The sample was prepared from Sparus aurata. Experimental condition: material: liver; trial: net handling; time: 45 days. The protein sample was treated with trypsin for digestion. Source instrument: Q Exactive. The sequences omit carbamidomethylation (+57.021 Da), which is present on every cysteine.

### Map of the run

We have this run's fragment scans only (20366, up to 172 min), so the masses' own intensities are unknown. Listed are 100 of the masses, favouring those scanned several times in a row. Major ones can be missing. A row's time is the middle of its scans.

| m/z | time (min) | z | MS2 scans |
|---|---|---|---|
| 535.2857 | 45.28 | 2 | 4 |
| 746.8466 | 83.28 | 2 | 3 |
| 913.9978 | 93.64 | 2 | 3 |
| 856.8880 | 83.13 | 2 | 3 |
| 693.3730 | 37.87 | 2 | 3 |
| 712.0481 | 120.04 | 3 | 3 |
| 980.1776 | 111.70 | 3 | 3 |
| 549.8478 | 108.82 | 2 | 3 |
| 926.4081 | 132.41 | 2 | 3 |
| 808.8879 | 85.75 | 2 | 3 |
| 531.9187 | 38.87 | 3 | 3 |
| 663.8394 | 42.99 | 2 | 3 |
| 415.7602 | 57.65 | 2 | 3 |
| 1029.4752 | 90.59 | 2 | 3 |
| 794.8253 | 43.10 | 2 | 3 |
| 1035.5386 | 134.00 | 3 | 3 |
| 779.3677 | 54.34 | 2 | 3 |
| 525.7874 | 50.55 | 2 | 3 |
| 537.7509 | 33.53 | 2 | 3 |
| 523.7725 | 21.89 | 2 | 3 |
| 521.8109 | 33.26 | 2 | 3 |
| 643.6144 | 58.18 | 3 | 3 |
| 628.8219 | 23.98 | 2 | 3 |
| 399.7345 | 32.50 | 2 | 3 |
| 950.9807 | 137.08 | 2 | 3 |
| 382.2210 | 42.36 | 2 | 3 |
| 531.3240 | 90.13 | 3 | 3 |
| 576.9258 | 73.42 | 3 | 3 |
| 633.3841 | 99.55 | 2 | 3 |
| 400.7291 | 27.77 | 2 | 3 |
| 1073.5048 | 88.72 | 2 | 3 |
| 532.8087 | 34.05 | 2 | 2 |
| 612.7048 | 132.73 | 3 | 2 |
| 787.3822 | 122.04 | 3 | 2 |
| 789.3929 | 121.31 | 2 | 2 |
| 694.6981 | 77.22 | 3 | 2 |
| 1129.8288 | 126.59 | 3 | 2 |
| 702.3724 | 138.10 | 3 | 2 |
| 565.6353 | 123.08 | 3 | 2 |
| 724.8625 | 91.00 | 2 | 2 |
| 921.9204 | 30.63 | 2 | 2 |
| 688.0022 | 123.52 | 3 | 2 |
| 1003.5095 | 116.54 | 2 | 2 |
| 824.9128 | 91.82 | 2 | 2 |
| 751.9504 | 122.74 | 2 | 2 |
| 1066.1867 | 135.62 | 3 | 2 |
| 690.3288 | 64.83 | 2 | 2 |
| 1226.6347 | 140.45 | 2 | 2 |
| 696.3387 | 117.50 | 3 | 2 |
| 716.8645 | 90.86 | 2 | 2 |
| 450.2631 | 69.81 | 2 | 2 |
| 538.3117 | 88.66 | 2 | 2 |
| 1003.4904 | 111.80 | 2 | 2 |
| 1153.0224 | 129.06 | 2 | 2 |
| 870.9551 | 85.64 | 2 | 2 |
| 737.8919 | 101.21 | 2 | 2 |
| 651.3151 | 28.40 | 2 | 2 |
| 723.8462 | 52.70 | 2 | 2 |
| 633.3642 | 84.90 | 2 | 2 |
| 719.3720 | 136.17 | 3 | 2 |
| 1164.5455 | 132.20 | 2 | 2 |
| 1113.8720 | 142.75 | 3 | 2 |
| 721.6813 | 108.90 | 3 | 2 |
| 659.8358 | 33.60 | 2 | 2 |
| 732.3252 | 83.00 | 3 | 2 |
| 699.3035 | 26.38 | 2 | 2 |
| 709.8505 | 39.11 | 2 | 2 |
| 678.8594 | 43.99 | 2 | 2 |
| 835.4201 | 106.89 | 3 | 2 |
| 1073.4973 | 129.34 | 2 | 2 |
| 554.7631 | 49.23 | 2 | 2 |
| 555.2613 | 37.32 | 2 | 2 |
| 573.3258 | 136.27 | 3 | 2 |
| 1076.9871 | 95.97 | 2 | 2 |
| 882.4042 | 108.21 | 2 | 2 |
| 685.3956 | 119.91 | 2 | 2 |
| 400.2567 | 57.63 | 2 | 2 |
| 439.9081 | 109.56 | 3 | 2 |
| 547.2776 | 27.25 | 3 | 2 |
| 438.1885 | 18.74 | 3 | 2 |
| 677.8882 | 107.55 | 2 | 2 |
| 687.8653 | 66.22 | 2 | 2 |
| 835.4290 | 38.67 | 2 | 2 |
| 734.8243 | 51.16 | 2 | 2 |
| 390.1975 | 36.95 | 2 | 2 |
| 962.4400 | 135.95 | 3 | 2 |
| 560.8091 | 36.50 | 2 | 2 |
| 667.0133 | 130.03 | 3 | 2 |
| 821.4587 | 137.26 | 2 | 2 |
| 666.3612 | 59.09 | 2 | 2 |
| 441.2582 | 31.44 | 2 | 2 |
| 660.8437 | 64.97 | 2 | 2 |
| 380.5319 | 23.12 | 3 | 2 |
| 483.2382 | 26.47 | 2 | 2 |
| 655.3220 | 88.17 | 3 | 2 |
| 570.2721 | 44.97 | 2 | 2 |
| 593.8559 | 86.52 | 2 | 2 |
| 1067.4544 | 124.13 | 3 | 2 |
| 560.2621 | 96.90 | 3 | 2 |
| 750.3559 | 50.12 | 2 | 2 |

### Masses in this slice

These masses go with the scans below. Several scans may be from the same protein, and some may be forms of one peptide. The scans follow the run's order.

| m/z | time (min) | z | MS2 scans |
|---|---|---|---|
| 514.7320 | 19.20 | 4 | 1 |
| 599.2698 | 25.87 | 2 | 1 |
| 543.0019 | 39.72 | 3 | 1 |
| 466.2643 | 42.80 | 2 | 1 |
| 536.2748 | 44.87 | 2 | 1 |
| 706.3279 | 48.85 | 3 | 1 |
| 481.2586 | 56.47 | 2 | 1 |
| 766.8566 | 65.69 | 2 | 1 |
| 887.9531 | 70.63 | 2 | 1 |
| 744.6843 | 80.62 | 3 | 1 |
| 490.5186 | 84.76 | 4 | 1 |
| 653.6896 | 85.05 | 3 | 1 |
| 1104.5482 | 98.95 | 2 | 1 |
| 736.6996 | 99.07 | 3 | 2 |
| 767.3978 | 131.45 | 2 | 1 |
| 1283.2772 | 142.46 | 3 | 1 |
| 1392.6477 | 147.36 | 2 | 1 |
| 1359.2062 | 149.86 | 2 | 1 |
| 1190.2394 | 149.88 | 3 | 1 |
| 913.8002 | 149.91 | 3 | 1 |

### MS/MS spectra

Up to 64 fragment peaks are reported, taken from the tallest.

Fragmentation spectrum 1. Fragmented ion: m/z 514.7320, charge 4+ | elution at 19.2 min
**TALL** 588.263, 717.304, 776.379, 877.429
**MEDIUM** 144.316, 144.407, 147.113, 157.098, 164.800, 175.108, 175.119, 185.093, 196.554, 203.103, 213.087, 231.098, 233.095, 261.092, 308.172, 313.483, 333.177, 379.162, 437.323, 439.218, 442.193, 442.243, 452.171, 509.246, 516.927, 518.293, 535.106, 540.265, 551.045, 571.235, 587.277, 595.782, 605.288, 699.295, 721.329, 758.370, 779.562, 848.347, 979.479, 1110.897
Peaks accounted for: {"147.113": "y1+", "333.177": "y3+", "518.293": "y5+", "776.379": "y7+", "877.429": "y8+", "439.218": "y8++", "540.265": "y10++", "588.263": "b5+", "717.304": "b6+", "848.347": "b7+", "758.370": "y7-H2O+", "595.782": "y11-H2O++", "442.193": "b4-NH3+", "571.235": "b5-NH3+", "699.295": "b6-H2O+", "175.108": "TT-CO internal", "185.093": "TT-H2O internal", "203.103": "TT internal", "213.087": "ET-H2O internal", "231.098": "ET internal", "233.095": "EM-CO internal", "261.092": "EM internal"}
Putative peptide: KSENEEMETTTEEGKGEK, firm
Protein: Heat shock protein 4b (HSPA4, A0A671WZW0)

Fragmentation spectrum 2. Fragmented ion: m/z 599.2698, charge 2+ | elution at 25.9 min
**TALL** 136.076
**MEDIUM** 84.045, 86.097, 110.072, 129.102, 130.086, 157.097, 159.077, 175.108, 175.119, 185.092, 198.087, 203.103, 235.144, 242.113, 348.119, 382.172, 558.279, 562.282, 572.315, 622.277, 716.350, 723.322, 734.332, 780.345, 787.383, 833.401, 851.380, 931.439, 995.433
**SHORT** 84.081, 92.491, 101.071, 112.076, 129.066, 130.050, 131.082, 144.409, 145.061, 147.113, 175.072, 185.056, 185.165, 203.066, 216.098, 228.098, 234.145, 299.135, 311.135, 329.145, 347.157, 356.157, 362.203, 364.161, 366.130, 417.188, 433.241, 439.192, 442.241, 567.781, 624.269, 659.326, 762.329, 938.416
Peaks accounted for: {"175.119": "y1+", "622.277": "y5+", "723.322": "y6+", "780.345": "y7+", "851.380": "y8+", "938.416": "y9+", "995.433": "y10+", "203.103": "b2+", "347.157": "b4+", "558.279": "y5-CH4SO+", "659.326": "y6-CH4SO+", "716.350": "y7-CH4SO+", "762.329": "y7-H2O+", "787.383": "y8-CH4SO+", "417.188": "y8-H2O++", "931.439": "y10-CH4SO+", "185.092": "b2-H2O+", "242.113": "b3-H2O+", "329.145": "b4-H2O+", "175.108": "a2+", "198.087": "GSA-H2O internal", "216.098": "GSA internal"}
Putative peptide: TTGSAGTGGM(ox)WR, firm
Protein: SEC61 translocon subunit beta (SEC61B, A0A671UFS7)

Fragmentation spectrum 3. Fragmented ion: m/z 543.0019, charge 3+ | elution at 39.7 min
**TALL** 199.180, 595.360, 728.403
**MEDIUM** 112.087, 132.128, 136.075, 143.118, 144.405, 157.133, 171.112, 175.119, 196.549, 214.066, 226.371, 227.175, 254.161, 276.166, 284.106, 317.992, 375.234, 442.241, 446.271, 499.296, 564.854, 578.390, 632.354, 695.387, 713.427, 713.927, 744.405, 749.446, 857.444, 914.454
Peaks accounted for: {"175.119": "y1+", "499.296": "y4+", "595.360": "y11++", "564.854": "b11++", "713.427": "y13-NH3++", "157.133": "a2+", "112.087": "imm(R-NH3)", "713.927": "y13-NH3++ 13C"}
Putative peptide: IAPRPVAGPLRPQVR, tentative
Protein: 60S ribosomal protein L13 (RPL13, A0A671XSV9), if the peptide is right
Probable second peptide in the scan: LIEPNAAVTR, 2+, precursor 542.31. Ions: b2+ 227.175, y2+ 276.166, y3+ 375.234, y4+ 446.271, y7+ 728.403, y8+ 857.444

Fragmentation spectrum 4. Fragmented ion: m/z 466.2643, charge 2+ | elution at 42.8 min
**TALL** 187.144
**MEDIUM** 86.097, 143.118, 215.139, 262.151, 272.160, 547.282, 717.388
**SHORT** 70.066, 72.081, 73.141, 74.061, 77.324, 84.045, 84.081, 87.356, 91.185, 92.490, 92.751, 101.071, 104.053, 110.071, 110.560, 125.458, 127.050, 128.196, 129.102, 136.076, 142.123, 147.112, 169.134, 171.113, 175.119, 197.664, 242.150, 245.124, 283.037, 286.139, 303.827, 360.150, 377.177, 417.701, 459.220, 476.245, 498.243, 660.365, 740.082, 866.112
Peaks accounted for: {"175.119": "y1+", "262.151": "y2+", "377.177": "y3+", "476.245": "y4+", "547.282": "y5+", "660.365": "y6+", "717.388": "y7+", "215.139": "b2+", "272.160": "b3+", "245.124": "y2-NH3+", "360.150": "y3-NH3+", "459.220": "y4-NH3+", "74.061": "a1+", "187.144": "a2+", "143.118": "IG-CO internal", "171.113": "IG internal", "242.150": "GIA internal", "286.139": "AVD internal", "72.081": "imm(V)", "86.097": "imm(L/I)"}
Putative peptide: TIGIAVDSR, firm
Protein: 60S ribosomal protein L13 (RPL13, A0A671XSV9)

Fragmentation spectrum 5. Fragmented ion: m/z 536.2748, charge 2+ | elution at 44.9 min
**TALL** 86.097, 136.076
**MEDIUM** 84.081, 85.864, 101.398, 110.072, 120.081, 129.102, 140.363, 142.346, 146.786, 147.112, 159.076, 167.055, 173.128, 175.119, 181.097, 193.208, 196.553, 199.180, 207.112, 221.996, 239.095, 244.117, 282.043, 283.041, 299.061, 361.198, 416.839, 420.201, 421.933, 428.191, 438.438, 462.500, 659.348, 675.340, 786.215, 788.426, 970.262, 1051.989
Peaks accounted for: no assignments
Putative peptide: unassigned

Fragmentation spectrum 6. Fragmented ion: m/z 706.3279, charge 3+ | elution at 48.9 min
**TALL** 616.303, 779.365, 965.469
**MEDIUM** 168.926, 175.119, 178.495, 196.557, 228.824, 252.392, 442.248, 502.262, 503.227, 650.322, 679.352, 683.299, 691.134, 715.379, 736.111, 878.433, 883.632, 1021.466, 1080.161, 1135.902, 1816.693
Peaks accounted for: {"175.119": "y1+", "502.262": "y4+", "616.303": "y5+", "779.365": "y6+", "878.433": "y7+", "965.469": "y8+", "650.322": "b6+", "1021.466": "b9+"}
Putative peptide: LNEHGVNQEMSVYNTPER, good
Protein: Vitellogenin domain-containing protein (apobb.1, A0A671W882)

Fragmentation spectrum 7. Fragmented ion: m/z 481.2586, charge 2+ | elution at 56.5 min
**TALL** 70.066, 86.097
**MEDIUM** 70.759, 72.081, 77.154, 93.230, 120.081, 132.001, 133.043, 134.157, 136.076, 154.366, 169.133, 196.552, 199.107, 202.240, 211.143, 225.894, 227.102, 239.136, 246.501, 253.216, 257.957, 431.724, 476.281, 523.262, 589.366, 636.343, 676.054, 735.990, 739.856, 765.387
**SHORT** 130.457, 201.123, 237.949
Peaks accounted for: {"523.262": "y4+", "636.343": "y5+", "765.387": "y6+", "431.724": "y7++", "169.133": "a2+", "199.107": "PE-CO internal", "227.102": "PE internal", "70.066": "imm(P)", "72.081": "imm(V)", "86.097": "imm(L/I)", "120.081": "imm(F)"}
Putative peptide: VPEIFSNR, firm
Protein: Regulator of chromosome condensation 1 (RCC1, A0A671W5U6)

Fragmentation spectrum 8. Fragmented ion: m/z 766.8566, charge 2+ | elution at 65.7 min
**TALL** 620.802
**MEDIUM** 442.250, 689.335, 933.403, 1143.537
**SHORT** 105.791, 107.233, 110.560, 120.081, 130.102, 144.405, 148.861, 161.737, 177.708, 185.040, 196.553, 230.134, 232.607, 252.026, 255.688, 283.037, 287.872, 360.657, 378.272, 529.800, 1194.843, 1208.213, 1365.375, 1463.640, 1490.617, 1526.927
Peaks accounted for: {"689.335": "y7+", "933.403": "y9+", "1143.537": "y11+", "620.802": "y12++"}
Putative peptide: YEPPIEDGAMPSAR, good
Protein: F-actin-capping protein subunit beta (CAPZB, A0A671TJJ0)

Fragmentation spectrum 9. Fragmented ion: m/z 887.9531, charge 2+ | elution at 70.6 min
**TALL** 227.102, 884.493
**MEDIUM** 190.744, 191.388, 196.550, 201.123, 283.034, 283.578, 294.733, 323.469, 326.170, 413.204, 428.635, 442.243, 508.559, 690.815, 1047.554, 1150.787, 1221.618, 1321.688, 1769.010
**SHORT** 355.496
Peaks accounted for: {"884.493": "y8+", "1047.554": "y9+", "1221.618": "y11+", "326.170": "b3+", "201.123": "a2+", "227.102": "EP internal", "413.204": "PEVS internal"}
Putative peptide: VEPEVSSYPGQTVNLR, good
Protein: Si:ch73-22o12.1 (si:ch73-22o12.1, A0A671YNX1)

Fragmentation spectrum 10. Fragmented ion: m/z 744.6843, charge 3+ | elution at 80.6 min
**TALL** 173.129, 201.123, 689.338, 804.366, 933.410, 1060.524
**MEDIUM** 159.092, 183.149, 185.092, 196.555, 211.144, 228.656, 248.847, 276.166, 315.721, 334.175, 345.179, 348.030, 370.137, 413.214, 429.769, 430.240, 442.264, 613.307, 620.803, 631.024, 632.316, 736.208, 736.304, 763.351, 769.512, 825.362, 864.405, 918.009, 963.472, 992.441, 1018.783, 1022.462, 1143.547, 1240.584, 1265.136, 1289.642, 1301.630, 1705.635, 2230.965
Compared with scan 8, this peptide measures about 699.33 Da heavier. Shared peaks include that scan's y7+, y9+, y11+ and y12++.
Peaks accounted for: {"430.240": "y4+", "632.316": "y6+", "689.338": "y7+", "804.366": "y8+", "933.410": "y9+", "1143.547": "y11+", "620.803": "y12++", "185.092": "b2+", "992.441": "b8+", "413.214": "y4-NH3+", "763.351": "b13-H2O++", "613.307": "PWSNK internal", "159.092": "imm(W)"}
Putative peptide: SPWSNKYEPPIEDGAMPSAR, good
Protein: F-actin-capping protein subunit beta (CAPZB, A0A671TJJ0)

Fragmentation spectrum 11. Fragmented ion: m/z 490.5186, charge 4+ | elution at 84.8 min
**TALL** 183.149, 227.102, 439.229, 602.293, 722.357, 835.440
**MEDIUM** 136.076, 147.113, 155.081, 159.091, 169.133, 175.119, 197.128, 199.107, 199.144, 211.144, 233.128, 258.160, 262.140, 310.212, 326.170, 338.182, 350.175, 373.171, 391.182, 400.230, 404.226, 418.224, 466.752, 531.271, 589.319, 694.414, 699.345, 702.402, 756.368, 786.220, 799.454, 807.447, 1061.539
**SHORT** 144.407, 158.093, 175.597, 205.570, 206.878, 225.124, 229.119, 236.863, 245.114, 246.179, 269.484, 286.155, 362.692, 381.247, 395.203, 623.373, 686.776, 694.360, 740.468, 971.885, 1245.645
Peaks accounted for: {"147.113": "y1+", "262.140": "y2+", "391.182": "y3+", "589.319": "y5+", "702.402": "y6+", "799.454": "y7+", "400.230": "y7++", "722.357": "b6+", "835.440": "b7+", "418.224": "b7++", "466.752": "b8++", "1061.539": "b9+", "531.271": "b9++", "245.114": "y2-NH3+", "373.171": "y3-H2O+", "286.155": "y5-H2O++", "694.360": "a6+", "807.447": "a7+", "310.212": "VPL internal", "326.170": "PEV internal"}
Putative peptide: GHRIEEIPEVPLVVEDK, firm
Protein: Ribosomal protein L4 (RPL4, A0A671VF19)

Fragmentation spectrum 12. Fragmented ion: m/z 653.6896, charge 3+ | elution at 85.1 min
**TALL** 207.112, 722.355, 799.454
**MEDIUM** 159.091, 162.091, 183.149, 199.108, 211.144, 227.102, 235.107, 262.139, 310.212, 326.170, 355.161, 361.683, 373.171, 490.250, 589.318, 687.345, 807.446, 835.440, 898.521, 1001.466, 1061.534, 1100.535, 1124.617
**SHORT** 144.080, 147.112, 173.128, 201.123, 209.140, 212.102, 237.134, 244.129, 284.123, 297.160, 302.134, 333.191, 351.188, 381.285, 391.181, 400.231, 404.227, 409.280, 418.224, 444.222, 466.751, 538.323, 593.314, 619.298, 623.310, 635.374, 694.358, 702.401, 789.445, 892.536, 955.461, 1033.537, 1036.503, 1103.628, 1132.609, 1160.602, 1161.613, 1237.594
The same neutral mass as scan 11, in a different charge state and at about the same time. Recurring here: that scan's b9+, y1+, y2+, y3+, y5+, y6+, y7+ and y7++.
Peaks accounted for: {"147.112": "y1+", "262.139": "y2+", "391.181": "y3+", "490.250": "y4+", "589.318": "y5+", "702.401": "y6+", "799.454": "y7+", "400.231": "y7++", "898.521": "y8+", "1124.617": "y10+", "351.188": "b3+", "593.314": "b5+", "297.160": "b5++", "722.355": "b6+", "361.683": "b6++", "835.440": "b7+", "418.224": "b7++", "466.751": "b8++", "1061.534": "b9+", "1160.602": "b10+", "244.129": "y2-H2O+", "373.171": "y3-H2O+", "694.358": "a6+", "807.446": "a7+", "1033.537": "a9+", "1132.609": "a10+", "183.149": "IP-CO internal", "199.108": "PE-CO internal", "211.144": "IP internal", "227.102": "PE internal", "310.212": "VPL internal", "326.170": "PEV internal", "409.280": "VPLV internal", "538.323": "PLVVE internal", "635.374": "PEVPLV internal", "1161.613": "b10+ 13C"}
Putative peptide: GHRIEEIPEVPLVVEDK, firm
Protein: Ribosomal protein L4 (RPL4, A0A671VF19)
Probable second peptide in the scan: SFATEAIHVGQEPEQWK, 3+, precursor 652.99. Ions: b2+ 235.107, y2+ 333.191, y5+ 687.345, y8+ 1001.466, y9+ 1100.535, y10+ 1237.594

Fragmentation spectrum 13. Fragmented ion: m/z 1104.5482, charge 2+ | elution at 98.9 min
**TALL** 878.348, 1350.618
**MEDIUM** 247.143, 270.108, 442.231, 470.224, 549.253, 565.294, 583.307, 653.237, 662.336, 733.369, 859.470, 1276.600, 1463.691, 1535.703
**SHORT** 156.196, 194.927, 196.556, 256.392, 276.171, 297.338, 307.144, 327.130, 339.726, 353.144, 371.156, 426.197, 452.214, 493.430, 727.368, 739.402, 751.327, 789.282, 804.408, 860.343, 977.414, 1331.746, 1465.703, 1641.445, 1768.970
Peaks accounted for: {"307.144": "y2+", "653.237": "y5+", "878.348": "y7+", "977.414": "y8+", "1350.618": "y11+", "1463.691": "y12+", "276.171": "b2+", "860.343": "y7-H2O+", "727.368": "b7-H2O+", "270.108": "PGD internal", "371.156": "PGDT internal", "470.224": "PGDTV internal", "583.307": "PGDTVI internal"}
Putative peptide: FKPGDTVIPLYVPQCGECK, good
Protein: Alcohol dehydrogenase class-3 (P79896)

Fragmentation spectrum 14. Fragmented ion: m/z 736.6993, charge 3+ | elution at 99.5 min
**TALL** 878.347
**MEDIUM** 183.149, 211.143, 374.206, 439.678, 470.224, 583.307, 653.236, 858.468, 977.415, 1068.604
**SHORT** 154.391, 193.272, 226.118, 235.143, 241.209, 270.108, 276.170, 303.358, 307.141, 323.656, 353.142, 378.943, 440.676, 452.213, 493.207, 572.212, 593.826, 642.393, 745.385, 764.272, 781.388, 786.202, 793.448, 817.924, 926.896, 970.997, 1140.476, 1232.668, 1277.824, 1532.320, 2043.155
Same neutral mass as scan 13, at another charge. Recurring here: that scan's b2+, y2+, y5+, y7+ and y8+.
Peaks accounted for: {"307.141": "y2+", "493.207": "y4+", "653.236": "y5+", "878.347": "y7+", "439.678": "y7++", "977.415": "y8+", "1140.476": "y9+", "276.170": "b2+", "745.385": "b7+", "858.468": "b8+", "1068.604": "b10+", "764.272": "y6-NH3+", "183.149": "IP-CO internal", "211.143": "IP internal", "226.118": "PQ internal", "270.108": "PGD internal", "374.206": "PLY internal", "470.224": "PGDTV internal", "572.212": "PQCGE internal", "583.307": "PGDTVI internal"}
Putative peptide: FKPGDTVIPLYVPQCGECK, firm
Protein: Alcohol dehydrogenase class-3 (P79896)

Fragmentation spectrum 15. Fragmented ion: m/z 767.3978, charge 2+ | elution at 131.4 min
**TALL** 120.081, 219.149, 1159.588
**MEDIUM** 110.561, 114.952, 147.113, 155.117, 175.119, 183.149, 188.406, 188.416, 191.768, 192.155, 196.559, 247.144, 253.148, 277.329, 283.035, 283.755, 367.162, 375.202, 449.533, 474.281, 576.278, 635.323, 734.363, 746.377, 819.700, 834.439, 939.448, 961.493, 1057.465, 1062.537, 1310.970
Peaks accounted for: {"175.119": "y1+", "474.281": "y3+", "734.363": "y5+", "961.493": "y8+", "1062.537": "y9+", "1159.588": "y10+", "247.144": "b2+", "375.202": "b3+", "635.323": "y11-H2O++", "219.149": "a2+", "120.081": "imm(F)"}
Putative peptide: FVQPTGAVMEWLR, firm
Protein: Phospholipase B-like (RBM19, A0A671YDS0)

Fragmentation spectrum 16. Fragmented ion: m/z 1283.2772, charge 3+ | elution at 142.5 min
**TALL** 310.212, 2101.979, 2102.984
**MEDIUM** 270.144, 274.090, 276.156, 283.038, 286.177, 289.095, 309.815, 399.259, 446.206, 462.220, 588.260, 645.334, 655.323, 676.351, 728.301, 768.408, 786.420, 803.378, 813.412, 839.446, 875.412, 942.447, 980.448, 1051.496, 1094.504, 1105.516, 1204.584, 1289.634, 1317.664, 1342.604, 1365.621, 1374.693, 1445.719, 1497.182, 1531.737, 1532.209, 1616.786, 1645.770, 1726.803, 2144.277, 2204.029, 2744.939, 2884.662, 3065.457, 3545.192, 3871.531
Peaks accounted for: {"276.156": "y2+", "462.220": "y4+", "676.351": "y6+", "813.412": "y7+", "942.447": "y8+", "1105.516": "y9+", "1204.584": "y10+", "1317.664": "y11+", "1374.693": "y12+", "1445.719": "y13+", "1616.786": "y15+", "2101.979": "y19+", "1051.496": "y19++", "399.259": "b4+", "786.420": "b8+", "1645.770": "b16+", "310.212": "b3-H2O+", "655.323": "b7-H2O+", "768.408": "b8-H2O+", "839.446": "b9-H2O+", "286.177": "TLA internal", "289.095": "ACG internal", "446.206": "TLAC internal", "2102.984": "y19+ 13C"}
Putative peptide: LTLACGGIAMNSIDDLTPDCLGNAGLVYEHTLGEEK, good
Protein: Chaperonin containing TCP1, subunit 6A (zeta 1) (CCT6B, A0A671X5C7)

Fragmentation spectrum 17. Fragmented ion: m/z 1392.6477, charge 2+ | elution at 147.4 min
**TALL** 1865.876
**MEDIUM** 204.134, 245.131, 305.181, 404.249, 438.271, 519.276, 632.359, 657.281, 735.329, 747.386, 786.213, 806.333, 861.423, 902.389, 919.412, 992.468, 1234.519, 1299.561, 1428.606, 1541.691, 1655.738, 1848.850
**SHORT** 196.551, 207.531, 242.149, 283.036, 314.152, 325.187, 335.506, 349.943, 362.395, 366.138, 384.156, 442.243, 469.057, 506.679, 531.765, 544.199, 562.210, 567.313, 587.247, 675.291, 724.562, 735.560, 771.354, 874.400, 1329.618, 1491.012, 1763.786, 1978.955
Peaks accounted for: {"204.134": "y2+", "305.181": "y3+", "404.249": "y4+", "519.276": "y5+", "632.359": "y6+", "747.386": "y7+", "861.423": "y8+", "992.468": "y9+", "1299.561": "y11+", "1428.606": "y12+", "1541.691": "y13+", "771.354": "y13++", "1655.738": "y14+", "1865.876": "y16+", "1978.955": "y17+", "245.131": "b2+", "806.333": "b8+", "919.412": "b9+", "1848.850": "y16-NH3+", "314.152": "b3-H2O+", "587.247": "b6-NH3+", "902.389": "b9-NH3+", "325.187": "PLN internal", "438.271": "LPLN internal", "567.313": "PLNIE internal"}
Putative peptide: LMSANSSDLPLNIECFMNDIDVTGK, firm
Protein: Heat shock protein 4b (HSPA4, A0A671WZW0)

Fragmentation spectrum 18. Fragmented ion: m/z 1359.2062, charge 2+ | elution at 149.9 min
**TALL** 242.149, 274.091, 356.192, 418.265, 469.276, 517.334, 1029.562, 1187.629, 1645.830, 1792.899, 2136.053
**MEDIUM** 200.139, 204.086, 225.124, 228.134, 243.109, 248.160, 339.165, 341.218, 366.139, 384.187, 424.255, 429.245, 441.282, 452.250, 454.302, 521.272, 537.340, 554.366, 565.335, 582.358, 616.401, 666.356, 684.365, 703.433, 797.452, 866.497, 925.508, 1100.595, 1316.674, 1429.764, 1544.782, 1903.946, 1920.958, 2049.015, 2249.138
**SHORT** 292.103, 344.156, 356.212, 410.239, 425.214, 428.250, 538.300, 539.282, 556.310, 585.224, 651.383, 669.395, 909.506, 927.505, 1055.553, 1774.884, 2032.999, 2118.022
Peaks accounted for: {"248.160": "y2+", "418.265": "y4+", "517.334": "y5+", "616.401": "y6+", "703.433": "y7+", "866.497": "y8+", "1029.562": "y9+", "1100.595": "y10+", "1187.629": "y11+", "1316.674": "y12+", "1429.764": "y13+", "1544.782": "y14+", "1645.830": "y15+", "1792.899": "y16+", "1920.958": "y17+", "2049.015": "y18+", "2136.053": "y19+", "2249.138": "y20+", "242.149": "b2+", "356.192": "b3+", "469.276": "b4+", "582.358": "b5+", "669.395": "b6+", "797.452": "b7+", "925.508": "b8+", "1774.884": "y16-H2O+", "1903.946": "y17-NH3+", "2118.022": "y19-H2O+", "225.124": "b2-NH3+", "339.165": "b3-NH3+", "452.250": "b4-NH3+", "565.335": "b5-NH3+", "651.383": "b6-H2O+", "1055.553": "b9-NH3+", "441.282": "a4+", "554.366": "a5+", "200.139": "NL-CO internal", "228.134": "NL internal", "243.109": "QN internal", "341.218": "NLL internal", "344.156": "SQQ internal", "428.250": "NLLS internal"}
Putative peptide: LQNLLSQQFTDLESAYYSVVGLTK, firm
Protein: Dolichyl-diphosphooligosaccharide--protein glycosyltransferase subunit 2 (RPN2, A0A671Z421)

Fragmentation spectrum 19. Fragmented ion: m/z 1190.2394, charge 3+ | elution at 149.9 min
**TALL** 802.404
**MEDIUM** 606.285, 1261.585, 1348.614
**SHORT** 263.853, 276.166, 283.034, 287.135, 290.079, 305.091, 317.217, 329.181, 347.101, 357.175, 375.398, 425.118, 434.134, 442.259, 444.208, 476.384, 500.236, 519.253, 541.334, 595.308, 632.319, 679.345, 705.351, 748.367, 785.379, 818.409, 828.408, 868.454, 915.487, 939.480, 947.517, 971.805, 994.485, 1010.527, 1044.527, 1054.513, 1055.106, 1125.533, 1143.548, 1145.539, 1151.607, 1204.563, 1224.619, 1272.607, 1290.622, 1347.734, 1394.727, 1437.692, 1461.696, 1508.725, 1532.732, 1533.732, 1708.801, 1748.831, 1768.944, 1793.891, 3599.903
Peaks accounted for: {"276.166": "y2+", "519.253": "y4+", "606.285": "y5+", "705.351": "y6+", "802.404": "y7+", "915.487": "y8+", "1044.527": "y9+", "1204.563": "y10+", "1261.585": "y11+", "1348.614": "y12+", "1461.696": "y13+", "1532.732": "y14+", "329.181": "b3+", "444.208": "b4+", "828.408": "b8+", "1143.548": "b11+", "1290.622": "b12+", "1437.692": "b13+", "1508.725": "b14+", "1708.801": "b16+", "785.379": "y7-NH3+", "1125.533": "b11-H2O+", "1272.607": "b12-H2O+", "287.135": "SQA internal", "290.079": "CE internal", "305.091": "SGC internal", "347.101": "GCE internal", "357.175": "QLD internal", "434.134": "SGCE internal", "500.236": "PTSVD internal", "1533.732": "y14+ 13C"}
Putative peptide: SQLDPTSVDSLFFAAEISQAISGCEIPVSNETR, firm
Protein: Dolichyl-diphosphooligosaccharide--protein glycosyltransferase subunit 2 (RPN2, A0A671Z421)

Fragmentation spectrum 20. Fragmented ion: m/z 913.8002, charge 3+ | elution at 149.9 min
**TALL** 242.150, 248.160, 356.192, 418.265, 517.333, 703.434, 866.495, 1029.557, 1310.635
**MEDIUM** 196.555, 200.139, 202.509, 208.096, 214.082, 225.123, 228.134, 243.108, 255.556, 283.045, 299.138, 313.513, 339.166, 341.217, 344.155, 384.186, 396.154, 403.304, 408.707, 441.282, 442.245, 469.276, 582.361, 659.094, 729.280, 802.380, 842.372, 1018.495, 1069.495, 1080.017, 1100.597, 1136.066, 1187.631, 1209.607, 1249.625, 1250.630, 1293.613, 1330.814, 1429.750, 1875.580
Against scan 18, this peptide measures about 21.98 Da heavier. The peaks in common include scan 18's y4+, y5+, y7+, y8+, y9+, y10+, y11+ and y13+.
Peaks accounted for: {"248.160": "y2+", "418.265": "y4+", "517.333": "y5+", "703.434": "y7+", "866.495": "y8+", "1029.557": "y9+", "1100.597": "y10+", "1187.631": "y11+", "1429.750": "y13+", "1136.066": "y20++", "1249.625": "y22++", "242.150": "b2+", "356.192": "b3+", "469.276": "b4+", "582.361": "b5+", "1310.635": "b11+", "225.123": "b2-NH3+", "339.166": "b3-NH3+", "1293.613": "b11-NH3+", "441.282": "a4+", "200.139": "NL-CO internal", "228.134": "NL internal", "243.108": "QN internal", "341.217": "NLL internal", "344.155": "SQQ internal"}
Putative peptide: LQNLLSQQFTDLESAYYSVVGLTK and a sodium ion in place of a proton (+21.982 Da), position not fixed by the fragments, good
Protein: Dolichyl-diphosphooligosaccharide--protein glycosyltransferase subunit 2 (RPN2, A0A671Z421)

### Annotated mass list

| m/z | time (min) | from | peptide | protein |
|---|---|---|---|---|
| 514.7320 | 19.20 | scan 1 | KSENEEMETTTEEGKGEK | HSPA4 |
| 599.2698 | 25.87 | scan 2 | TTGSAGTGGM(ox)WR | SEC61B |
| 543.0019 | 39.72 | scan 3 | IAPRPVAGPLRPQVR (uncertain) | RPL13, if the peptide is right |
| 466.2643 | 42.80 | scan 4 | TIGIAVDSR | RPL13 |
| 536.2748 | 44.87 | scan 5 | unknown | - |
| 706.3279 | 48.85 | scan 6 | LNEHGVNQEMSVYNTPER | apobb.1 |
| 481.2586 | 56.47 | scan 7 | VPEIFSNR | RCC1 |
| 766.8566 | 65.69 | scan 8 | YEPPIEDGAMPSAR | CAPZB |
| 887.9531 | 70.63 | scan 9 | VEPEVSSYPGQTVNLR | si:ch73-22o12.1 |
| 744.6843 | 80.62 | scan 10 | SPWSNKYEPPIEDGAMPSAR | CAPZB |
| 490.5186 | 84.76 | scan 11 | GHRIEEIPEVPLVVEDK | RPL4 |
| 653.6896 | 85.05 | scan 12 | GHRIEEIPEVPLVVEDK | RPL4 |
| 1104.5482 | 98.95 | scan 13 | FKPGDTVIPLYVPQCGECK | Alcohol dehydrogenase class-3 (P79896) |
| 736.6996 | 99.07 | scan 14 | FKPGDTVIPLYVPQCGECK | Alcohol dehydrogenase class-3 (P79896) |
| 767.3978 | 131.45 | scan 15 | FVQPTGAVMEWLR | RBM19 |
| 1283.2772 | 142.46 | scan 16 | LTLACGGIAMNSIDDLTPDCLGNAGLVYEHTLGEEK | CCT6B |
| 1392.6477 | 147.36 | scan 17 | LMSANSSDLPLNIECFMNDIDVTGK | HSPA4 |
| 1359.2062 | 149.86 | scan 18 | LQNLLSQQFTDLESAYYSVVGLTK | RPN2 |
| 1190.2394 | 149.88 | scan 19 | SQLDPTSVDSLFFAAEISQAISGCEIPVSNETR | RPN2 |
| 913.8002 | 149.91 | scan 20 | LQNLLSQQFTDLESAYYSVVGLTK + a sodium ion in place of a proton (+21.982 Da) (site open) | RPN2 |

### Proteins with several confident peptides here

- Scans 1 and 17: 2 peptides of Heat shock protein 4b (HSPA4, A0A671WZW0). These scans cover residues 276-300 and 545-562 of its 844 residues.
- Scans 8 and 10: 2 peptides of F-actin-capping protein subunit beta (CAPZB, A0A671TJJ0). These scans cover residues 81-100 of its 280 residues.
- Scans 18, 19 and 20: 2 peptides of Dolichyl-diphosphooligosaccharide--protein glycosyltransferase subunit 2 (RPN2, A0A671Z421). These scans cover residues 37-60 and 77-109 of its 653 residues.